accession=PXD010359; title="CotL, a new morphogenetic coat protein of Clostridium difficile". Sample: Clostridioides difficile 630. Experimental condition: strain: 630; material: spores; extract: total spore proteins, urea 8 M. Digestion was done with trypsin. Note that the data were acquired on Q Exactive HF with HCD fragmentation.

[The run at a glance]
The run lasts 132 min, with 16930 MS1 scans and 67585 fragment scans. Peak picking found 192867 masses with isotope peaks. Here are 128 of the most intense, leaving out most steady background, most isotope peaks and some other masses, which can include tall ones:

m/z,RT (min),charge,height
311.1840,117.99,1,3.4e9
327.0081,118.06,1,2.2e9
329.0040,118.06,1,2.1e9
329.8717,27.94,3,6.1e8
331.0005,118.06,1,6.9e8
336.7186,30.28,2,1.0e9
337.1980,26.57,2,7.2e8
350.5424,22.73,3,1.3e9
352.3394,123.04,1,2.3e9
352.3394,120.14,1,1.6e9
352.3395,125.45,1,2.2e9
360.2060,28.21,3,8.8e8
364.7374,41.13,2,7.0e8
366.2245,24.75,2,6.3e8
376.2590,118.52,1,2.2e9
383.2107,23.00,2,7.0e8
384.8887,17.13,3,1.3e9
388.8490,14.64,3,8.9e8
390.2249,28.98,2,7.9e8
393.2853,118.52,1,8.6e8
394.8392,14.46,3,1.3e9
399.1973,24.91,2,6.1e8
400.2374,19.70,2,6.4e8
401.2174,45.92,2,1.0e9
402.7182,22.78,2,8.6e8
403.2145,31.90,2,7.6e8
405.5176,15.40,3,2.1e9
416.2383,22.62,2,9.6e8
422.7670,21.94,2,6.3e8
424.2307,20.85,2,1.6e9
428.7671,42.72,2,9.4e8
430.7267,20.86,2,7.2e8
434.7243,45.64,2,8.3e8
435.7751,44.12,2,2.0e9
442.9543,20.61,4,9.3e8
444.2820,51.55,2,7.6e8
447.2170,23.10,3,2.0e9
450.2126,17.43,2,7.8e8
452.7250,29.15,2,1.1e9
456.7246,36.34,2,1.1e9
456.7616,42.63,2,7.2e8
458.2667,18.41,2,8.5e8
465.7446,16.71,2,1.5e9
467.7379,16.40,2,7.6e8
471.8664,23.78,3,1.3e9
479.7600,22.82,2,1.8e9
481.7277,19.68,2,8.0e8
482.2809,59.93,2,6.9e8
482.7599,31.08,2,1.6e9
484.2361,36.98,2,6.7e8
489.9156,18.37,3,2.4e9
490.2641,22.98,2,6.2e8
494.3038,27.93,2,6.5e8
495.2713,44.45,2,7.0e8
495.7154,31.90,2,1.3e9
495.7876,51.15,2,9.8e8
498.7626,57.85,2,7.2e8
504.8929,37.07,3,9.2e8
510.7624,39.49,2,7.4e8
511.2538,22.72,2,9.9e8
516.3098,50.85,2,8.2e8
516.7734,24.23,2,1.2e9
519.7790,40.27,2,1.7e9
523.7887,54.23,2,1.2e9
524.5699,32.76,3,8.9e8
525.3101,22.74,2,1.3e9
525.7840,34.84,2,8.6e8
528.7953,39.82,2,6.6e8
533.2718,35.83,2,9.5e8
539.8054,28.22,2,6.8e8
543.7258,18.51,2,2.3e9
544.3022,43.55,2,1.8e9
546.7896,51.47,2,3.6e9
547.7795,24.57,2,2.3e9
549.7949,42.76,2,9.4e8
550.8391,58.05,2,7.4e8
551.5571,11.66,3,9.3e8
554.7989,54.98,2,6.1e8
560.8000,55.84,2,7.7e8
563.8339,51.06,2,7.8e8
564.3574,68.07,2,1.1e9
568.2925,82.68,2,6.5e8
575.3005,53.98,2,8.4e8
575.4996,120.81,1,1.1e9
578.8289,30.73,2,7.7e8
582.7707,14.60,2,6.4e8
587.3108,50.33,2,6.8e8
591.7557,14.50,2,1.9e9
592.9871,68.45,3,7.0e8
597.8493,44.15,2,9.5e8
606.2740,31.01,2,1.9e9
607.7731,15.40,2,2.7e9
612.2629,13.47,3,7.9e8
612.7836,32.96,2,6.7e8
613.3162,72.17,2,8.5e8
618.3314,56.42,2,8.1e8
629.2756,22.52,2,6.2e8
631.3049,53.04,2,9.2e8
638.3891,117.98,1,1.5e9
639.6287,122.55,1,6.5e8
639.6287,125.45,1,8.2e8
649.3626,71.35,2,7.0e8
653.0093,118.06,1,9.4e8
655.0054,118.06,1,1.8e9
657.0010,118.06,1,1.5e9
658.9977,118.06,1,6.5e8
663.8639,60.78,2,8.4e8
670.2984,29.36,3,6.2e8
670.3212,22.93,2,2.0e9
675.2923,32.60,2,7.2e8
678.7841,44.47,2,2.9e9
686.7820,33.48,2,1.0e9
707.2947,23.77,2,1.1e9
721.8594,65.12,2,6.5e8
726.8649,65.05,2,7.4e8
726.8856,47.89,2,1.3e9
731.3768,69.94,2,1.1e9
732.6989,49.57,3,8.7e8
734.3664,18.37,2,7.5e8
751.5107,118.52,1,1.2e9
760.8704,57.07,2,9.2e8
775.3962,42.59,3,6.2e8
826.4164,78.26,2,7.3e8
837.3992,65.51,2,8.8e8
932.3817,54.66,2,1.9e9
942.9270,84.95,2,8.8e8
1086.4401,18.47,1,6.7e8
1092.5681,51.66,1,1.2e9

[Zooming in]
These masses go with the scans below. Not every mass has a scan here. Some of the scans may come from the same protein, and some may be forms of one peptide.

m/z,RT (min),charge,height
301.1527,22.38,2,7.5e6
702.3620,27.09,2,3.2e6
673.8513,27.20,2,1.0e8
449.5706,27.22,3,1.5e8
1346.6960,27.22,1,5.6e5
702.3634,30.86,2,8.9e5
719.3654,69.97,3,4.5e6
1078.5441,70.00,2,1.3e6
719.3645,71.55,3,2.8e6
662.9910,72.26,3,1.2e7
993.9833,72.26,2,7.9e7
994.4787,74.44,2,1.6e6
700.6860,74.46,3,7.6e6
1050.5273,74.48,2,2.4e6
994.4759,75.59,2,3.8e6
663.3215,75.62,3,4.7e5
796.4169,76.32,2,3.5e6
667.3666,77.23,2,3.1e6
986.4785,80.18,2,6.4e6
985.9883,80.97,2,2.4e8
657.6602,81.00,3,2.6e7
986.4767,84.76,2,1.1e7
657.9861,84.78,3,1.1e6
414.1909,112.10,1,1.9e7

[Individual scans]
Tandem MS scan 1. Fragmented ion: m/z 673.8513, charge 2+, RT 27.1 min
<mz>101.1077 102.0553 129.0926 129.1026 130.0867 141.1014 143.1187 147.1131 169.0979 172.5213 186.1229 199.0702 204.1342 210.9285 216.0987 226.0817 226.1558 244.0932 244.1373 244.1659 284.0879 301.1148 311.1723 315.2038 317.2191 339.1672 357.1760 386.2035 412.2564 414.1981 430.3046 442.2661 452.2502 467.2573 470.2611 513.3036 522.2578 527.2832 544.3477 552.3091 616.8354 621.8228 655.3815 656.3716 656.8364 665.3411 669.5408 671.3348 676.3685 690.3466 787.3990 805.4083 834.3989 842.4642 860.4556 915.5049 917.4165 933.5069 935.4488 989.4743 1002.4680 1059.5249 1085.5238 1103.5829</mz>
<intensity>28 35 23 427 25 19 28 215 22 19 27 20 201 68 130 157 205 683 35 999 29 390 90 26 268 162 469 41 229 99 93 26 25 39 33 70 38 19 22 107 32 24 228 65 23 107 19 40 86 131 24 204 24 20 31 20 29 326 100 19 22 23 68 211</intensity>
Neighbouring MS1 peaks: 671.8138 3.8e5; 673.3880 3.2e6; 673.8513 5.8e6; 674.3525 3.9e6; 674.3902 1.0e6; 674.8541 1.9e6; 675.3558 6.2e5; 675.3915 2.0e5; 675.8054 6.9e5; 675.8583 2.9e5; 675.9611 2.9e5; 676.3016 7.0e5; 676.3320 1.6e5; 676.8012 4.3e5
Matched peaks: 147.1131 = y1 +K | 244.1659 = y2 +P | 315.2038 = y3 +A | 412.2564 = y4 +P | 513.3036 = y5 +T | 676.3685 = y6 +Y | 805.4083 = y7 +E | 933.5069 = y8 +K | 467.2573 = y8++ | 552.3091 = y10++ +GI | 616.8354 = y11++ +E | 244.0932 = b2 +NE | 301.1148 = b3 +G | 414.1981 = b4 +I | 671.3348 = b6 +KE | 834.3989 = b7 +Y | 935.4488 = b8 +T | 129.1026 = y1-H2O | 130.0867 = y1-NH3 | 226.1558 = y2-H2O | 787.3990 = y7-H2O | 226.0817 = b2-H2O | 284.0879 = b3-NH3 | 1085.5238 = b10-H2O | 216.0987 = a2 | 386.2035 = a4 | 665.3411 = prec-NH3++ | 141.1014 = int. PA-CO | 169.0979 = int. PA | 522.2578 = int. KEYT | 101.1077 = Imm-K | 102.0553 = Imm-E
Putative peptide: NEGIKEYTPAPK, probability 0.99

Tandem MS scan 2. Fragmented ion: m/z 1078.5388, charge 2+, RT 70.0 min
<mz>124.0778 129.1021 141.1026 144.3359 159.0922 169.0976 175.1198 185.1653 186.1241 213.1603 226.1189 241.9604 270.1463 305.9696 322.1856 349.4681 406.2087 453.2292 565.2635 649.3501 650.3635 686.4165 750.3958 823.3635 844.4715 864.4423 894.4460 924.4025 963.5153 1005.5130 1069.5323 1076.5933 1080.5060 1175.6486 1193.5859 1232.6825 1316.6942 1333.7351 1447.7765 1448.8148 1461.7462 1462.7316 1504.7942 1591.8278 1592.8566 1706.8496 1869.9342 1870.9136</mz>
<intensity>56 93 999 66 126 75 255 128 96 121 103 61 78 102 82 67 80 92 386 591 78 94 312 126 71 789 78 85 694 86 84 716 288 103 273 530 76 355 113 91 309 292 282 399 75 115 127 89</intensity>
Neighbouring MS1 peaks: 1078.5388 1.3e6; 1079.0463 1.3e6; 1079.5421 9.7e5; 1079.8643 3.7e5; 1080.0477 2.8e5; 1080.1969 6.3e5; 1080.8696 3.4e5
Matched peaks: 175.1198 = y1 +R | 322.1856 = y2 +F | 453.2292 = y3 +M | 649.3501 = y5 +PV | 750.3958 = y6 +T | 864.4423 = y7 +N | 963.5153 = y8 +V | 1076.5933 = y9 +L | 1175.6486 = y10 +V | 1232.6825 = y11 +G | 1333.7351 = y12 +T | 1447.7765 = y13 +N | 1504.7942 = y14 +G | 1591.8278 = y15 +S | 1706.8496 = y16 +D | 1869.9342 = y17 +Y | 186.1241 = b1 +(+57.02)-K | 565.2635 = b4 +TYD | 823.3635 = b7 +SGN | 924.4025 = b8 +T | 1080.5060 = b10 +GV | 1193.5859 = b11 +L | 1316.6942 = y12-NH3 | 270.1463 = b2-NH3 | 1069.5323 = prec-H2O++ | 185.1653 = int. VL-CO | 213.1603 = int. VL
Putative peptide: (+57.02)-KTYDSGNTGVLVNTPVMFR, probability 0.90

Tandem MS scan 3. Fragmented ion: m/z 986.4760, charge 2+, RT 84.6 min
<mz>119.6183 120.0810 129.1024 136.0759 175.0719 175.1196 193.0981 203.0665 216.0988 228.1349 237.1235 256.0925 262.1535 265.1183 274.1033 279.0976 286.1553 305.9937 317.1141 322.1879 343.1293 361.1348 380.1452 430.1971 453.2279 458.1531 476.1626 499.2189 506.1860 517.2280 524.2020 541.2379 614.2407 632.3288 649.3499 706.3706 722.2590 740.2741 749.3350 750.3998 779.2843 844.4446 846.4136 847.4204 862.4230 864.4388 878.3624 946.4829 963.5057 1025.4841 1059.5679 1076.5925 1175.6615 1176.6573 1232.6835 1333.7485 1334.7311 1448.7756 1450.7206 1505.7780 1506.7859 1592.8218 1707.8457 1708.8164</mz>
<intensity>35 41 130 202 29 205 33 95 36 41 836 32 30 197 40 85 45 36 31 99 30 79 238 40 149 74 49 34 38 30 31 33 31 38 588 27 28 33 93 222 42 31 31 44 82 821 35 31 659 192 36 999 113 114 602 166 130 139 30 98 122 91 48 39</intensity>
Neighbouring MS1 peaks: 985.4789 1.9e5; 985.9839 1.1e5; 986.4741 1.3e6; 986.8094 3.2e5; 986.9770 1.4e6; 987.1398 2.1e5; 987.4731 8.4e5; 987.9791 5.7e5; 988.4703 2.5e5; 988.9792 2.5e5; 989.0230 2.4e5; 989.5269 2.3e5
Compared with scan 2, this peptide measures about 184.13 Da lighter. Recurring here: that scan's y3, y5, y6, y7, y8, y9, y10 and y11. Shifted by that mass: scan 2's b8 to 740.2741 (b7 here).
Matched peaks: 175.1196 = y1 +R | 322.1879 = y2 +F | 453.2279 = y3 +M | 649.3499 = y5 +PV | 750.3998 = y6 +T | 864.4388 = y7 +N | 963.5057 = y8 +V | 1076.5925 = y9 +L | 1175.6615 = y10 +V | 1232.6835 = y11 +G | 1505.7780 = y14 +GN(+0.98)T | 1592.8218 = y15 +S | 1707.8457 = y16 +D | 265.1183 = b2 +TY | 380.1452 = b3 +D | 524.2020 = b5 +SG | 740.2741 = b7 +N(+0.98)T | 632.3288 = y5-NH3 | 847.4204 = y7-NH3 | 946.4829 = y8-NH3 | 1059.5679 = y9-NH3 | 506.1860 = b5-H2O | 722.2590 = b7-H2O | 779.2843 = b8-H2O | 237.1235 = a2 | 175.0719 = int. DS-CO | 203.0665 = int. DS | 216.0988 = int. NT | 256.0925 = int. GN(+0.98)T-H2O | 274.1033 = int. GN(+0.98)T | 279.0976 = int. YD | 361.1348 = int. SGN(+0.98)T | 120.0810 = Imm-F | 136.0759 = Imm-Y | 1176.6573 = y10 isotope | 1506.7859 = y14 isotope
Putative peptide: TYDSGN(+0.98)TGVLVNTPVMFR, probability 0.95

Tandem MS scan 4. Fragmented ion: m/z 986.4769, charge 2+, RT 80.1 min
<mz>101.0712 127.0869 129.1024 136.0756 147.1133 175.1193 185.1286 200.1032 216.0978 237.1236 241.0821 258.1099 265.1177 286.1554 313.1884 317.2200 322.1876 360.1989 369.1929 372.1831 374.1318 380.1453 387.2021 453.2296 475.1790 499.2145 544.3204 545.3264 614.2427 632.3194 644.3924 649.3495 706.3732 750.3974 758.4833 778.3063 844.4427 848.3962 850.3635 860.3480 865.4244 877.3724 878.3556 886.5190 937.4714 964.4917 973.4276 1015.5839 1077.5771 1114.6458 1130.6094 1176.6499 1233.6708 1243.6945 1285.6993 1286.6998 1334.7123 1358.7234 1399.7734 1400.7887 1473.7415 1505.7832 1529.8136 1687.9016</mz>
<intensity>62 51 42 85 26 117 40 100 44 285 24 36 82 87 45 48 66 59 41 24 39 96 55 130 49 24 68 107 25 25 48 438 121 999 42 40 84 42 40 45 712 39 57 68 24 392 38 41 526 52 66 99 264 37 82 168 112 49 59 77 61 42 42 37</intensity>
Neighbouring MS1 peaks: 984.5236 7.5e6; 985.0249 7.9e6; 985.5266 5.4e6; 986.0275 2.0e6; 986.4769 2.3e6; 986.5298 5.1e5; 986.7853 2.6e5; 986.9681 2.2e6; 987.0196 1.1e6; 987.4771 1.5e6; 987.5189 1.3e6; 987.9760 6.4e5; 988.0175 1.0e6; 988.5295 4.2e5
The same precursor as scan 3, but 5 min earlier. A modification may sit on another residue here, which would move the fragments between the two sites. The peaks in common include scan 3's b2, b3, y1, y2, y3, y5, y6 and y14.
Matched peaks: 175.1193 = y1 +R | 322.1876 = y2 +F | 453.2296 = y3 +M | 649.3495 = y5 +PV | 750.3974 = y6 +T | 865.4244 = y7 +N(+0.98) | 964.4917 = y8 +V | 1077.5771 = y9 +L | 1176.6499 = y10 +V | 1233.6708 = y11 +G | 1334.7123 = y12 +T | 1505.7832 = y14 +GN | 265.1177 = b2 +TY | 380.1453 = b3 +D | 632.3194 = y5-NH3 | 848.3962 = y7-NH3 | 778.3063 = b8-H2O | 877.3724 = b9-H2O | 878.3556 = b9-NH3 | 237.1236 = a2 | 216.0978 = int. NT | 374.1318 = int. DSGN | 136.0756 = Imm-Y
Putative peptide: TYDSGNTGVLVN(+0.98)TPVMFR, probability 0.99

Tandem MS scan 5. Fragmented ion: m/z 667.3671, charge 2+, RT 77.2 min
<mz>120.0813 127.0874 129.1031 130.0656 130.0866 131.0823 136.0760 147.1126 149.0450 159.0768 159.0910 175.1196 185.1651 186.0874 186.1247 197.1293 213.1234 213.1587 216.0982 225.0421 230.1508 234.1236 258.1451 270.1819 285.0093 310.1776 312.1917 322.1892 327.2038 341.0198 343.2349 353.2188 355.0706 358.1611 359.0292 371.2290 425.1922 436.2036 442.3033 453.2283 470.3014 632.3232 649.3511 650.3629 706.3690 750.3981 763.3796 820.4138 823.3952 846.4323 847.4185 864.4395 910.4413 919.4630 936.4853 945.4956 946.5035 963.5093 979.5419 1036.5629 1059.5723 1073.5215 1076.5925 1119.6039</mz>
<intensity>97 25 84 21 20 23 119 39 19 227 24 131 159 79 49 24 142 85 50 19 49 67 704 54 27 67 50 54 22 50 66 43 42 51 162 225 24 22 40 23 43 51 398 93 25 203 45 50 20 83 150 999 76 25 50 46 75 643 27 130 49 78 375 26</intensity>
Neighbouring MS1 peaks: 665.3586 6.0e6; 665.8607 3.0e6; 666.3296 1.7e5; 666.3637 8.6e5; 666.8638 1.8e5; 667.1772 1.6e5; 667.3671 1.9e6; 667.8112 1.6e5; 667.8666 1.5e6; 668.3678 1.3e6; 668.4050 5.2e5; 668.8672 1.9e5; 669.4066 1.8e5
Compared with scan 2, the neutral mass is about 822.34 Da lighter. The peaks in common include that scan's y1, y2, y3, y5, y6, y7, y8 and y9.
Matched peaks: 175.1196 = y1 +R | 322.1892 = y2 +F | 453.2283 = y3 +M | 649.3511 = y5 +PV | 750.3981 = y6 +T | 864.4395 = y7 +N | 963.5093 = y8 +V | 1076.5925 = y9 +L | 159.0768 = b2 +TG | 258.1451 = b3 +V | 371.2290 = b4 +L | 470.3014 = b5 +V | 436.2036 = y3-NH3 | 632.3232 = y5-NH3 | 846.4323 = y7-H2O | 847.4185 = y7-NH3 | 945.4956 = y8-H2O | 1059.5723 = y9-NH3 | 353.2188 = b4-H2O | 131.0823 = a2 | 230.1508 = a3 | 343.2349 = a4 | 442.3033 = a5 | 185.1651 = int. VL-CO | 197.1293 = int. PV | 213.1587 = int. VL | 216.0982 = int. NT | 270.1819 = int. GVL | 327.2038 = int. LVN | 120.0813 = Imm-F
Putative peptide: TGVLVNTPVMFR, probability 0.99

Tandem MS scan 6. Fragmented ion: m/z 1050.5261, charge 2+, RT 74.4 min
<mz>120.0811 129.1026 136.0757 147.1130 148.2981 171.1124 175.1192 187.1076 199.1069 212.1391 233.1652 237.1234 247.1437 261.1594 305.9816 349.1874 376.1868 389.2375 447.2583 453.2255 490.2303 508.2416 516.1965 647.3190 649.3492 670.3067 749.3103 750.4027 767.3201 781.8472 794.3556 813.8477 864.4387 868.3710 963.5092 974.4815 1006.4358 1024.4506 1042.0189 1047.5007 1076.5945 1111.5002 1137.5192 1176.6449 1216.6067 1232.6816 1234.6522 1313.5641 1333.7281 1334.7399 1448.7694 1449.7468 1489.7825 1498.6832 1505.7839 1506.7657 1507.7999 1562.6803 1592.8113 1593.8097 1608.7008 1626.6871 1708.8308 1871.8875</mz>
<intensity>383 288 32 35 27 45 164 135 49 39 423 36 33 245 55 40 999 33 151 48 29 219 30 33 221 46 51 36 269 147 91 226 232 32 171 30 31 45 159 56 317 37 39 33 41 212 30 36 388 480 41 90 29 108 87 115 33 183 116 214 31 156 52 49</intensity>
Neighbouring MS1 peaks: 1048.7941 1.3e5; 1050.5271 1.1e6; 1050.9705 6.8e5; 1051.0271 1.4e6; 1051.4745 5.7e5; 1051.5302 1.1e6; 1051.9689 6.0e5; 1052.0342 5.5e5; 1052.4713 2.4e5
Compared with scan 2, the neutral mass is about 56.03 Da lighter. The peaks in common include that scan's y3, y5, y6, y7, y8, y9, y11 and y12. Moved by the same mass: that scan's b7 to 767.3201, b8 to 868.3710, y14 to 1448.7694 (y13 here).
Matched peaks: 175.1192 = y1 +R | 453.2255 = y3 +MF | 649.3492 = y5 +PV | 750.4027 = y6 +T | 864.4387 = y7 +N | 963.5092 = y8 +V | 1076.5945 = y9 +L | 1232.6816 = y11 +GV | 1333.7281 = y12 +T | 1448.7694 = y13 +N(+0.98) | 1505.7839 = y14 +G | 1592.8113 = y15 +S | 508.2416 = b4 | 767.3201 = b7 +SGN(+0.98) | 868.3710 = b8 +T | 1024.4506 = b10 +GV | 212.1391 = b2-H2O | 376.1868 = b3-NH3 | 490.2303 = b4-H2O | 749.3103 = b7-H2O | 1006.4358 = b10-H2O | 1042.0189 = prec-NH3++ | 171.1124 = int. TP-CO | 199.1069 = int. TP | 120.0811 = Imm-F | 136.0757 = Imm-Y | 1334.7399 = y12 isotope | 1593.8097 = y15 isotope
Putative peptide: KTYDSGN(+0.98)TGVLVNTPVMFR, probability 0.99

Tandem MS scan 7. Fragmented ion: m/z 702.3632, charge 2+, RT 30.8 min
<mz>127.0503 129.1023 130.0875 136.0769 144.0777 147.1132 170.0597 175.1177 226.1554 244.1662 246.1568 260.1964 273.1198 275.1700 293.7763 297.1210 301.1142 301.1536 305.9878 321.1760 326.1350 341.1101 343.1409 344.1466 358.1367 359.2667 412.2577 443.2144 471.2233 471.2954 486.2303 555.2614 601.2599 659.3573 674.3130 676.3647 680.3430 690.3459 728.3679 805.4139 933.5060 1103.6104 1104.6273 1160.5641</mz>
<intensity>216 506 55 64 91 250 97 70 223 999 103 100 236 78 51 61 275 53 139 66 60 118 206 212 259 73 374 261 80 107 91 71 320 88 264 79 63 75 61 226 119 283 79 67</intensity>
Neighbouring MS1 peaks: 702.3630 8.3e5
Against scan 1, the neutral mass is about 57.02 Da heavier. Recurring here: that scan's y1, y2, y4, y6, y7 and y8. Moved by the same mass: scan 1's b2 to 301.1142, b3 to 358.1367, b4 to 471.2233, b6 to 728.3679.
Matched peaks: 147.1132 = y1 +K | 244.1662 = y2 +P | 412.2577 = y4 +PA | 676.3647 = y6 +YT | 805.4139 = y7 +E | 933.5060 = y8 +K | 1103.6104 = y10 +GI | 301.1142 = b2 +(+57.02)-NE | 358.1367 = b3 +G | 471.2233 = b4 +I | 728.3679 = b6 +KE | 1160.5641 = b10 | 129.1023 = y1-H2O | 130.0875 = y1-NH3 | 226.1554 = y2-H2O | 341.1101 = b3-NH3 | 144.0777 = a1 | 273.1198 = a2 | 136.0769 = Imm-Y
Putative peptide: (+57.02)-NEGIKEYTPAPK, probability 0.70

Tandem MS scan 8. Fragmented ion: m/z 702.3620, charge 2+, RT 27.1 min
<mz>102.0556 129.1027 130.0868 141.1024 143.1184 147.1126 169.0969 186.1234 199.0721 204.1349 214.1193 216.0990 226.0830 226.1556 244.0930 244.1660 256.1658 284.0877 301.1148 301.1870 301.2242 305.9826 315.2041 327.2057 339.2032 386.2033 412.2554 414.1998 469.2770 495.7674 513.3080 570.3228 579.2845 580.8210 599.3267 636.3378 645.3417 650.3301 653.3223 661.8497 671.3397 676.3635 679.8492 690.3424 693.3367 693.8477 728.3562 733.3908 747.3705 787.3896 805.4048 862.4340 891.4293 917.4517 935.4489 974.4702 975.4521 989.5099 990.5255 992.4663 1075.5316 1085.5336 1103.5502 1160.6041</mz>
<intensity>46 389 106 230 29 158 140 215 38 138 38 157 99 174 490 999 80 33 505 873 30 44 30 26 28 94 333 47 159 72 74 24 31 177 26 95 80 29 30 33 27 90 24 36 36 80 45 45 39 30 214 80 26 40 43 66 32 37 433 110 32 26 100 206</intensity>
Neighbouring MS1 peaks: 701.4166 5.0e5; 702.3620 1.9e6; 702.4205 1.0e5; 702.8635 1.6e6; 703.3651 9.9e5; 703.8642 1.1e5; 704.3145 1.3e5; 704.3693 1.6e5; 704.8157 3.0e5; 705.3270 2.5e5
Compared with scan 1, the neutral mass is about 57.02 Da heavier. The peaks in common include scan 1's b4, y1, y2, y3, y4, y5, y6 and y7. Moved by the same mass, divided by the ion's charge: scan 1's b6 to 728.3562, b7 to 891.4293, b8 to 992.4663, y8 to 990.5255, y8++ to 495.7674.
Matched peaks: 147.1126 = y1 +K | 244.1660 = y2 +P | 315.2041 = y3 +A | 412.2554 = y4 +P | 513.3080 = y5 +T | 676.3635 = y6 +Y | 805.4048 = y7 +E | 990.5255 = y8 +K(+57.02) | 495.7674 = y8++ | 580.8210 = y10++ +GI | 645.3417 = y11++ +E | 244.0930 = b2 +NE | 301.1148 = b3 +G | 414.1998 = b4 +I | 728.3562 = b6 +K(+57.02)E | 891.4293 = b7 +Y | 992.4663 = b8 +T | 129.1027 = y1-H2O | 130.0868 = y1-NH3 | 226.1556 = y2-H2O | 787.3896 = y7-H2O | 636.3378 = y11-H2O++ | 226.0830 = b2-H2O | 284.0877 = b3-NH3 | 974.4702 = b8-H2O | 975.4521 = b8-NH3 | 216.0990 = a2 | 386.2033 = a4 | 693.8477 = prec-NH3++ | 141.1024 = int. PA-CO | 169.0969 = int. PA | 102.0556 = Imm-E
Putative peptide: NEGIK(+57.02)EYTPAPK, probability 0.70

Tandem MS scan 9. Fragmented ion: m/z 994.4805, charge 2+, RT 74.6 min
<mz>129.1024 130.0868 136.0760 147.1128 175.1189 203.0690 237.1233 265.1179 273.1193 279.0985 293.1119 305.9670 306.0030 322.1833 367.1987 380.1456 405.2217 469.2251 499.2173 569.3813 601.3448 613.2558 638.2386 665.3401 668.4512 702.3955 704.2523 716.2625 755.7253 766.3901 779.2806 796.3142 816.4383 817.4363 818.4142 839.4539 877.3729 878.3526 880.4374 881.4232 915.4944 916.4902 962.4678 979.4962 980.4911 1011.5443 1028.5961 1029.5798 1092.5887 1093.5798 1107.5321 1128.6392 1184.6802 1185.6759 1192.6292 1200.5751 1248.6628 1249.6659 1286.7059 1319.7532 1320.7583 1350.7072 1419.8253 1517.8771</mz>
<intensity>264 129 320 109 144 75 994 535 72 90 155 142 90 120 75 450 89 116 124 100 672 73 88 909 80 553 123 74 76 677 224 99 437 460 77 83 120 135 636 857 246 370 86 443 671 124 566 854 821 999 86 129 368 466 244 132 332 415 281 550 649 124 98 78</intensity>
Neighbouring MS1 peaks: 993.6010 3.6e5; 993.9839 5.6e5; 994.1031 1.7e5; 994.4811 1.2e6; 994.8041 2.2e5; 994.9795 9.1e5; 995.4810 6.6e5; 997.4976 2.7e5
Relative to scan 4, this peptide measures about 16.01 Da heavier. Recurring here: scan 4's b2, b3, y1 and y2. Moved by the same mass: that scan's y3 to 469.2251, y6 to 766.3901, y7 to 881.4232, y8 to 980.4911, y9 to 1093.5798.
Matched peaks: 175.1189 = y1 +R | 322.1833 = y2 +F | 469.2251 = y3 +M(+15.99) | 665.3401 = y5 +PV | 766.3901 = y6 +T | 881.4232 = y7 +N(+0.98) | 980.4911 = y8 +V | 1093.5798 = y9 +L | 1192.6292 = y10 +V | 1249.6659 = y11 +G | 1350.7072 = y12 +T | 265.1179 = b2 +TY | 380.1456 = b3 +D | 638.2386 = b6 +SGN | 796.3142 = b8 +TG | 1107.5321 = b11 +VLV | 405.2217 = y3-CH4SO | 601.3448 = y5-CH4SO | 702.3955 = y6-CH4SO | 916.4902 = y8-CH4SO | 962.4678 = y8-H2O | 1029.5798 = y9-CH4SO | 1128.6392 = y10-CH4SO | 1286.7059 = y12-CH4SO | 779.2806 = b8-NH3 | 877.3729 = b9-H2O | 878.3526 = b9-NH3 | 237.1233 = a2 | 273.1193 = int. GNT | 279.0985 = int. YD | 136.0760 = Imm-Y
Putative peptide: TYDSGNTGVLVN(+0.98)TPVM(+15.99)FR, probability 0.90

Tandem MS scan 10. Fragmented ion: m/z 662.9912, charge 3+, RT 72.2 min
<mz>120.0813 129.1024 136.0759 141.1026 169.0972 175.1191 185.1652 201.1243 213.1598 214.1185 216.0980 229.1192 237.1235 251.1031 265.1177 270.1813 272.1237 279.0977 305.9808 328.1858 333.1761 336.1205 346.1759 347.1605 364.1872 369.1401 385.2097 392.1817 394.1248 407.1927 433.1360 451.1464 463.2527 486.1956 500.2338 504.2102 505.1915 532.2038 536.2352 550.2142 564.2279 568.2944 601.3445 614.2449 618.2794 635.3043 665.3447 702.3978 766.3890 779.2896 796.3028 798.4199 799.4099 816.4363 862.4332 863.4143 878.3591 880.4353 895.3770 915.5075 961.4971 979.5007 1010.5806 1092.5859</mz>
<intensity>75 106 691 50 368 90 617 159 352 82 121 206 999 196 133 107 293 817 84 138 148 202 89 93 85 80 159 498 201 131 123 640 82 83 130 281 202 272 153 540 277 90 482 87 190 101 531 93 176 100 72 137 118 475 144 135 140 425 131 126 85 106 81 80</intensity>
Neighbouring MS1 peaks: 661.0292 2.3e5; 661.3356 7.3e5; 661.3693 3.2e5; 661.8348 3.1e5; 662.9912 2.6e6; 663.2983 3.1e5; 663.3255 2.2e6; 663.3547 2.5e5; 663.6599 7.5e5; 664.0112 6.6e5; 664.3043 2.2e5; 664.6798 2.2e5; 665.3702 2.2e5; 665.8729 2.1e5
Compared with scan 9, the neutral mass is about 0.99 Da lighter. The peaks in common include that scan's b2, b8, y1, y5 and y6. Moved by the same mass: that scan's y7 to 880.4353, y8 to 979.5007, y9 to 1092.5859.
Matched peaks: 175.1191 = y1 +R | 568.2944 = y4 +VM(+15.99)F | 665.3447 = y5 +P | 333.1761 = y5++ | 766.3890 = y6 +T | 880.4353 = y7 +N | 979.5007 = y8 +V | 1092.5859 = y9 +L | 265.1177 = b2 +TY | 796.3028 = b8 | 895.3770 = b9 +V | 601.3445 = y5-CH4SO | 702.3978 = y6-CH4SO | 816.4363 = y7-CH4SO | 862.4332 = y7-H2O | 863.4143 = y7-NH3 | 915.5075 = y8-CH4SO | 961.4971 = y8-H2O | 779.2896 = b8-NH3 | 878.3591 = b9-NH3 | 237.1235 = a2 | 270.1813 = int. GVL | 120.0813 = Imm-F | 136.0759 = Imm-Y
Putative peptide: TYDSGNTGVLVNTPVM(+15.99)FR, probability 0.99

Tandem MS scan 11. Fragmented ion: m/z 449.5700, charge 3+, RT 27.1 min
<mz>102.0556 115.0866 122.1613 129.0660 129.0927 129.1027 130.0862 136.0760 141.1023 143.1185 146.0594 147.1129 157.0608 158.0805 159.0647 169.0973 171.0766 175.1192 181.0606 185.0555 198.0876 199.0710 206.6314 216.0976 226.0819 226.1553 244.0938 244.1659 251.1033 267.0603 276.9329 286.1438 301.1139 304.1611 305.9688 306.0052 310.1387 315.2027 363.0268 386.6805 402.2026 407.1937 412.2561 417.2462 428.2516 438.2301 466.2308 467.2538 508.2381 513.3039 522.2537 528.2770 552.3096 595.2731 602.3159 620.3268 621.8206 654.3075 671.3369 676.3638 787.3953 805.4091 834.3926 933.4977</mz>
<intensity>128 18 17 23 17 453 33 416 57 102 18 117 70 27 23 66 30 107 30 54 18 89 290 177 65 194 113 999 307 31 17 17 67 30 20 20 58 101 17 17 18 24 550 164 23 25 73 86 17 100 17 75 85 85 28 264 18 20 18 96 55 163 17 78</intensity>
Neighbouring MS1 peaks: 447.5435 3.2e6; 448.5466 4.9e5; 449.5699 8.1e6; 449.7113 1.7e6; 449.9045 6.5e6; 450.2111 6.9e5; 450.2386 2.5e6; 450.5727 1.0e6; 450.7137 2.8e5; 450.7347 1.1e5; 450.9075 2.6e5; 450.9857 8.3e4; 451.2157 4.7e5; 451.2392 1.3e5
Same neutral mass as scan 1, at another charge and at about the same time. Shared peaks include that scan's y3, y4, y5, y6, y7, y8, y8++ and y10++.
Matched peaks: 147.1129 = y1 +K | 244.1659 = y2 +P | 315.2027 = y3 +A | 412.2561 = y4 +P | 206.6314 = y4++ | 513.3039 = y5 +T | 676.3638 = y6 +Y | 805.4091 = y7 +E | 933.4977 = y8 +K | 467.2538 = y8++ | 552.3096 = y10++ +GI | 244.0938 = b2 +NE | 301.1139 = b3 +G | 671.3369 = b6 +IKE | 834.3926 = b7 +Y | 129.1027 = y1-H2O | 130.0862 = y1-NH3 | 226.1553 = y2-H2O | 787.3953 = y7-H2O | 226.0819 = b2-H2O | 654.3075 = b6-NH3 | 508.2381 = b9-NH3++ | 216.0976 = a2 | 141.1023 = int. PA-CO | 169.0973 = int. PA | 428.2516 = int. EGIK | 522.2537 = int. KEYT | 102.0556 = Imm-E | 136.0760 = Imm-Y
Putative peptide: NEGIKEYTPAPK, probability 0.99

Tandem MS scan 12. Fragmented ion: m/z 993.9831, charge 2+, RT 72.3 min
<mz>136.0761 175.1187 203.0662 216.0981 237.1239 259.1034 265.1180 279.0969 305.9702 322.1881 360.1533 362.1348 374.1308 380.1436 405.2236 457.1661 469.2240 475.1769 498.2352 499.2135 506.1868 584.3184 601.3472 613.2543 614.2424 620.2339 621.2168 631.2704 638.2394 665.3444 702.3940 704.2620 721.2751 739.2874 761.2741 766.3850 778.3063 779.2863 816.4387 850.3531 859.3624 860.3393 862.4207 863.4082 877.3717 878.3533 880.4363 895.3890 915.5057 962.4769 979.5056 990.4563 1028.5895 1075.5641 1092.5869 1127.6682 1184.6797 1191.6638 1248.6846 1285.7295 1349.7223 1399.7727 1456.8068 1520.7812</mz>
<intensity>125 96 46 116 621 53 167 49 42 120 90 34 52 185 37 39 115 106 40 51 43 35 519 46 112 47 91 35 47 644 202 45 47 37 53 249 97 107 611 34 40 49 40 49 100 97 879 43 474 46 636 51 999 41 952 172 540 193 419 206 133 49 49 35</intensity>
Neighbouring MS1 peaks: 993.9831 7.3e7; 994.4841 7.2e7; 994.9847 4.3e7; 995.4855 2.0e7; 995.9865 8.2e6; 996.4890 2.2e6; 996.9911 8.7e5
The same neutral mass as scan 10, in a different charge state and at about the same time. Recurring here: scan 10's b2, b9, y1, y5, y6, y7, y8 and y9.
Matched peaks: 175.1187 = y1 +R | 322.1881 = y2 +F | 469.2240 = y3 +M(+15.99) | 665.3444 = y5 +PV | 766.3850 = y6 +T | 880.4363 = y7 +N | 979.5056 = y8 +V | 1092.5869 = y9 +L | 1191.6638 = y10 +V | 1248.6846 = y11 +G | 1349.7223 = y12 +T | 1520.7812 = y14 +GN | 265.1180 = b2 +TY | 380.1436 = b3 +D | 638.2394 = b6 +SGN | 739.2874 = b7 +T | 895.3890 = b9 +GV | 405.2236 = y3-CH4SO | 601.3472 = y5-CH4SO | 702.3940 = y6-CH4SO | 816.4387 = y7-CH4SO | 862.4207 = y7-H2O | 863.4082 = y7-NH3 | 915.5057 = y8-CH4SO | 962.4769 = y8-NH3 | 1028.5895 = y9-CH4SO | 1075.5641 = y9-NH3 | 1184.6797 = y11-CH4SO | 1285.7295 = y12-CH4SO | 1399.7727 = y13-CH4SO | 362.1348 = b3-H2O | 506.1868 = b5-H2O | 620.2339 = b6-H2O | 621.2168 = b6-NH3 | 721.2751 = b7-H2O | 778.3063 = b8-H2O | 779.2863 = b8-NH3 | 877.3717 = b9-H2O | 878.3533 = b9-NH3 | 990.4563 = b10-H2O | 237.1239 = a2 | 203.0662 = int. DS | 216.0981 = int. NT | 259.1034 = int. SGN | 279.0969 = int. YD | 360.1533 = int. SGNT | 374.1308 = int. DSGN | 136.0761 = Imm-Y
Putative peptide: TYDSGNTGVLVNTPVM(+15.99)FR, probability 0.99

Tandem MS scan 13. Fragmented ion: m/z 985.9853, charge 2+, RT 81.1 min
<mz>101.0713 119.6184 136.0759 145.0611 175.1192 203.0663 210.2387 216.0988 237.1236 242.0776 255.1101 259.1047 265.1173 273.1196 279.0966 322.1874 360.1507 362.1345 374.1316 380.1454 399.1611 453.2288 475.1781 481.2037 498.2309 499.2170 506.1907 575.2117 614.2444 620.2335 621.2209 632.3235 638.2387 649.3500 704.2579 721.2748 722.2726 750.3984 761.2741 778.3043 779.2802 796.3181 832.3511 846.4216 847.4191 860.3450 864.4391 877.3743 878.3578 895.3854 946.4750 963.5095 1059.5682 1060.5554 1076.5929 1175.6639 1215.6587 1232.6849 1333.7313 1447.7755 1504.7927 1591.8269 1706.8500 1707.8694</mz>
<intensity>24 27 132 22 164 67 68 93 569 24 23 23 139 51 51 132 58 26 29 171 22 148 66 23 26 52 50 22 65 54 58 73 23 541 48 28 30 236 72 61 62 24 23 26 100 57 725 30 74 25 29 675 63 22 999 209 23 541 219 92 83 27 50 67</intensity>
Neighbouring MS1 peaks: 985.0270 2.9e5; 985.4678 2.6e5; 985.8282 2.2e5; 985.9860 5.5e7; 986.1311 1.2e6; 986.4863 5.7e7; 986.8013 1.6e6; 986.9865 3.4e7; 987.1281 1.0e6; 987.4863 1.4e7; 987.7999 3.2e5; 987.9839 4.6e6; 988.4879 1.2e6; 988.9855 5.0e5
Relative to scan 3, this peptide measures about 0.98 Da lighter. Shared peaks include that scan's y3, y5, y6, y7, y8, y9, y10 and y11. Shifted by that mass: that scan's y14 to 1504.7927, y15 to 1591.8269, y16 to 1706.8500.
Matched peaks: 175.1192 = y1 +R | 322.1874 = y2 +F | 453.2288 = y3 +M | 649.3500 = y5 +PV | 750.3984 = y6 +T | 864.4391 = y7 +N | 963.5095 = y8 +V | 1076.5929 = y9 +L | 1175.6639 = y10 +V | 1232.6849 = y11 +G | 1333.7313 = y12 +T | 1447.7755 = y13 +N | 1504.7927 = y14 +G | 1591.8269 = y15 +S | 1706.8500 = y16 +D | 265.1173 = b2 +TY | 380.1454 = b3 +D | 638.2387 = b6 +SGN | 796.3181 = b8 +TG | 895.3854 = b9 +V | 632.3235 = y5-NH3 | 847.4191 = y7-NH3 | 946.4750 = y8-NH3 | 1059.5682 = y9-NH3 | 1215.6587 = y11-NH3 | 362.1345 = b3-H2O | 506.1907 = b5-H2O | 620.2335 = b6-H2O | 621.2209 = b6-NH3 | 721.2748 = b7-H2O | 778.3043 = b8-H2O | 779.2802 = b8-NH3 | 877.3743 = b9-H2O | 878.3578 = b9-NH3 | 237.1236 = a2 | 145.0611 = int. SG | 203.0663 = int. DS | 216.0988 = int. NT | 255.1101 = int. GNT-H2O | 259.1047 = int. SGN | 273.1196 = int. GNT | 279.0966 = int. YD | 360.1507 = int. SGNT | 374.1316 = int. DSGN | 136.0759 = Imm-Y
Putative peptide: TYDSGNTGVLVNTPVMFR, probability 0.99

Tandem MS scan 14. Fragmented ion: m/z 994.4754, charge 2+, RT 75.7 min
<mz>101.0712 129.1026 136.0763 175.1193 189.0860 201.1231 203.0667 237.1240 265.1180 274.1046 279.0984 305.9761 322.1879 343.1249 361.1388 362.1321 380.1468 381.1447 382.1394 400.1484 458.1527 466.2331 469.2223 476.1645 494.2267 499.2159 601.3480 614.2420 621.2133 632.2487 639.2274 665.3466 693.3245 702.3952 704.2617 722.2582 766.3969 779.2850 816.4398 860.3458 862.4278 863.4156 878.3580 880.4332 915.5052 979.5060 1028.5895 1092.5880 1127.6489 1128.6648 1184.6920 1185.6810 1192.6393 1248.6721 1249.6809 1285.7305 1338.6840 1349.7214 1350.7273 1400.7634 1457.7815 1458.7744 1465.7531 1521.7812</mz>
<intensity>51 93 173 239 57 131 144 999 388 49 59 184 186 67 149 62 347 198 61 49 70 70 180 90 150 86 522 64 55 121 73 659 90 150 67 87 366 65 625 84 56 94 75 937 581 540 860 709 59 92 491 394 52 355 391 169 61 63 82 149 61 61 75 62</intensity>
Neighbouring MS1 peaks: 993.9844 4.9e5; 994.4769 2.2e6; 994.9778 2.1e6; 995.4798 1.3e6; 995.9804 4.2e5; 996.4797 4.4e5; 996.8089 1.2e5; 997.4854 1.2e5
Same precursor as scan 9. A modification may sit on another residue here, which would move the fragments between the two sites. Shared peaks include that scan's b2, b3, y1, y2, y3, y5 and y6.
Matched peaks: 175.1193 = y1 +R | 322.1879 = y2 +F | 469.2223 = y3 +M(+15.99) | 665.3466 = y5 +PV | 766.3969 = y6 +T | 880.4332 = y7 +N | 979.5060 = y8 +V | 1092.5880 = y9 +L | 1248.6721 = y11 +GV | 1349.7214 = y12 +T | 1521.7812 = y14 +GN(+0.98) | 862.4278 = y16++ +DS | 265.1180 = b2 +TY | 380.1468 = b3 +D | 639.2274 = b6 +SGN(+0.98) | 601.3480 = y5-CH4SO | 702.3952 = y6-CH4SO | 816.4398 = y7-CH4SO | 863.4156 = y7-NH3 | 915.5052 = y8-CH4SO | 1028.5895 = y9-CH4SO | 1285.7305 = y12-CH4SO | 1400.7634 = y13-CH4SO | 1457.7815 = y14-CH4SO | 362.1321 = b3-H2O | 621.2133 = b6-H2O | 722.2582 = b7-H2O | 779.2850 = b8-H2O | 878.3580 = b9-H2O | 237.1240 = a2 | 203.0667 = int. DS | 274.1046 = int. GN(+0.98)T | 279.0984 = int. YD | 361.1388 = int. SGN(+0.98)T | 136.0763 = Imm-Y | 1249.6809 = y11 isotope | 1350.7273 = y12 isotope | 1458.7744 = y14-CH4SO isotope
Putative peptide: TYDSGN(+0.98)TGVLVNTPVM(+15.99)FR, probability 0.95

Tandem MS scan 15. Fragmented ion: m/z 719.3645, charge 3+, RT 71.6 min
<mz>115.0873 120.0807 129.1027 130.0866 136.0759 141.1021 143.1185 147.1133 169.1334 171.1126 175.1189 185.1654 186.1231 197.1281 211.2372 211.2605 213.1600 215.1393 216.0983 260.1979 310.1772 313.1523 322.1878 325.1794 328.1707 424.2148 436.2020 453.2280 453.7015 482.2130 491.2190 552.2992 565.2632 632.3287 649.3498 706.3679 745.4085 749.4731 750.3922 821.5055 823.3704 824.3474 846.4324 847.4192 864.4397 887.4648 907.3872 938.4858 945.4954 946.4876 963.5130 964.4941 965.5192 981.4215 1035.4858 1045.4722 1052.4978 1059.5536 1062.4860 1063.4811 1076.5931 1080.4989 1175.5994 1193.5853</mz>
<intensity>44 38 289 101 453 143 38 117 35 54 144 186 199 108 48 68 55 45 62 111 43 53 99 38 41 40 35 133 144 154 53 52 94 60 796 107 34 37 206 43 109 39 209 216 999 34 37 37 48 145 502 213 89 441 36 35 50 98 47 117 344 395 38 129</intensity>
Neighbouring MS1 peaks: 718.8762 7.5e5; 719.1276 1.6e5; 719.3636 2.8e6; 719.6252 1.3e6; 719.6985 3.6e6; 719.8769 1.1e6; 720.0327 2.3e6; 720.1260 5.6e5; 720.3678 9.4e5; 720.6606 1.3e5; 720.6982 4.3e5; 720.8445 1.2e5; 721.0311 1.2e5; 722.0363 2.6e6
The same neutral mass as scan 2, at another charge, but 2 min later. The peaks in common include that scan's y1, y2, y3, y5, y6, y7, y8 and y9.
Matched peaks: 175.1189 = y1 +R | 322.1878 = y2 +F | 453.2280 = y3 +M | 552.2992 = y4 +V | 649.3498 = y5 +P | 325.1794 = y5++ | 750.3922 = y6 +T | 864.4397 = y7 +N | 963.5130 = y8 +V | 1076.5931 = y9 +L | 186.1231 = b1 +(+57.02)-K | 565.2632 = b4 +TYD | 823.3704 = b7 +SGN | 981.4215 = b9 +TG | 491.2190 = b9++ | 1080.4989 = b10 +V | 1193.5853 = b11 +L | 436.2020 = y3-NH3 | 632.3287 = y5-NH3 | 846.4324 = y7-H2O | 847.4192 = y7-NH3 | 424.2148 = y7-NH3++ | 945.4954 = y8-H2O | 946.4876 = y8-NH3 | 1059.5536 = y9-NH3 | 907.3872 = b8-NH3 | 453.7015 = b8-H2O++ | 482.2130 = b9-H2O++ | 1062.4860 = b10-H2O | 1063.4811 = b10-NH3 | 1052.4978 = a10 | 169.1334 = int. PV-CO | 185.1654 = int. VL-CO | 197.1281 = int. PV | 213.1600 = int. VL | 216.0983 = int. NT | 313.1523 = int. NTP | 328.1707 = int. PVM | 120.0807 = Imm-F | 136.0759 = Imm-Y
Putative peptide: (+57.02)-KTYDSGNTGVLVNTPVMFR, probability 0.60 / K(+57.02)TYDSGNTGVLVNTPVMFR, probability 0.25

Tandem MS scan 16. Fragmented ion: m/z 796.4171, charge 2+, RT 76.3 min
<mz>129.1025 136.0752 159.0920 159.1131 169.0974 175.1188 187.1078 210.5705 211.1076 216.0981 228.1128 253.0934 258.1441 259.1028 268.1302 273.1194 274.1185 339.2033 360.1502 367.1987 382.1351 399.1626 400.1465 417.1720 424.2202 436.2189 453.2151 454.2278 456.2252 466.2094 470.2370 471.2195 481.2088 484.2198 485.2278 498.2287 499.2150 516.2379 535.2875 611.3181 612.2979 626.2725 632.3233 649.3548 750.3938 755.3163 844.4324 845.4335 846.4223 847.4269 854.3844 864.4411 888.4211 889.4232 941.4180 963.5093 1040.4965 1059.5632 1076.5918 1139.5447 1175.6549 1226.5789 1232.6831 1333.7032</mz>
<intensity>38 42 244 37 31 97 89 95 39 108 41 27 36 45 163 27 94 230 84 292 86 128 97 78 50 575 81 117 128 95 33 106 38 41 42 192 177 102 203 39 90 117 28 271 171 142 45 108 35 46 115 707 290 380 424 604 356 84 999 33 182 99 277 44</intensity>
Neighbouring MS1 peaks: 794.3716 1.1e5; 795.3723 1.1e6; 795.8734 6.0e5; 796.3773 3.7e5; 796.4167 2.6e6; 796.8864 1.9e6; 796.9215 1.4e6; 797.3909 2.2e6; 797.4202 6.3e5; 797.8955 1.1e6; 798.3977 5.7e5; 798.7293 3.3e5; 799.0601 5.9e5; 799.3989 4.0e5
Against scan 5, this peptide measures about 258.10 Da heavier. The peaks in common include that scan's y1, y5, y6, y7, y8 and y9. Shifted by that mass: scan 5's b2 to 417.1720 (b5 here), b3 to 516.2379 (b6 here).
Matched peaks: 175.1188 = y1 +R | 649.3548 = y5 | 750.3938 = y6 +T | 864.4411 = y7 +N | 963.5093 = y8 +V | 1076.5918 = y9 +L | 1175.6549 = y10 +V | 1232.6831 = y11 +G | 259.1028 = b3 +SGN | 360.1502 = b4 +T | 417.1720 = b5 +G | 516.2379 = b6 +V | 632.3233 = y5-NH3 | 846.4223 = y7-H2O | 1059.5632 = y9-NH3 | 399.1626 = b5-H2O | 400.1465 = b5-NH3 | 498.2287 = b6-H2O | 499.2150 = b6-NH3 | 611.3181 = b7-H2O | 612.2979 = b7-NH3 | 216.0981 = int. NT | 258.1441 = int. TGV | 273.1194 = int. GNT
Putative peptide: SGNTGVLVNTPVMFR, probability 0.99

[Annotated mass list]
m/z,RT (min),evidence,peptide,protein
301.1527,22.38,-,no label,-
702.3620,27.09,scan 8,NEGIK(+57.02)EYTPAPK (uncertain),"hadA, if the peptide is right"
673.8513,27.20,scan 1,NEGIKEYTPAPK,hadA
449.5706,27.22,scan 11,NEGIKEYTPAPK,hadA
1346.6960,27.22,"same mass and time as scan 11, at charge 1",NEGIKEYTPAPK,hadA
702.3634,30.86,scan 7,(+57.02)-NEGIKEYTPAPK (uncertain),"hadA, if the peptide is right"
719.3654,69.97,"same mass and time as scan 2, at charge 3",(+57.02)-KTYDSGNTGVLVNTPVMFR,hadA
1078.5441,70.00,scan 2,(+57.02)-KTYDSGNTGVLVNTPVMFR,hadA
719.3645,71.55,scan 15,(+57.02)-KTYDSGNTGVLVNTPVMFR (uncertain),"hadA, if the peptide is right"
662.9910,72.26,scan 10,TYDSGNTGVLVNTPVM(+15.99)FR,hadA
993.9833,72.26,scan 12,TYDSGNTGVLVNTPVM(+15.99)FR,hadA
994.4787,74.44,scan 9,TYDSGNTGVLVN(+0.98)TPVM(+15.99)FR,hadA
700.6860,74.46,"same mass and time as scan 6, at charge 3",KTYDSGN(+0.98)TGVLVNTPVMFR,hadA
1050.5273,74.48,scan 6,KTYDSGN(+0.98)TGVLVNTPVMFR,hadA
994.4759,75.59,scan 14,TYDSGN(+0.98)TGVLVNTPVM(+15.99)FR,hadA
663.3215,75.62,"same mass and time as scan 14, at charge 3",TYDSGN(+0.98)TGVLVNTPVM(+15.99)FR,hadA
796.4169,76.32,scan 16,SGNTGVLVNTPVMFR,hadA
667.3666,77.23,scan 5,TGVLVNTPVMFR,hadA
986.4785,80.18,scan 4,TYDSGNTGVLVN(+0.98)TPVMFR,hadA
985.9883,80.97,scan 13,TYDSGNTGVLVNTPVMFR,hadA
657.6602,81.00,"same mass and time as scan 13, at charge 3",TYDSGNTGVLVNTPVMFR,hadA
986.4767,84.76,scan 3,TYDSGN(+0.98)TGVLVNTPVMFR,hadA
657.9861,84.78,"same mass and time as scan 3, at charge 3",TYDSGN(+0.98)TGVLVNTPVMFR,hadA
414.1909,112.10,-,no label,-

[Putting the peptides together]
- Scans 1, 2, 3, 4, 5, 6, 9, 10, 11, 12, 13, 14 and 16: 5 peptides of (R)-2-hydroxy-4-methylpentanoate CoA-transferase (hadA, Q5U921). These scans cover residues 339-369 of its 399 residues. Scans 7, 8 and 15 may belong here too.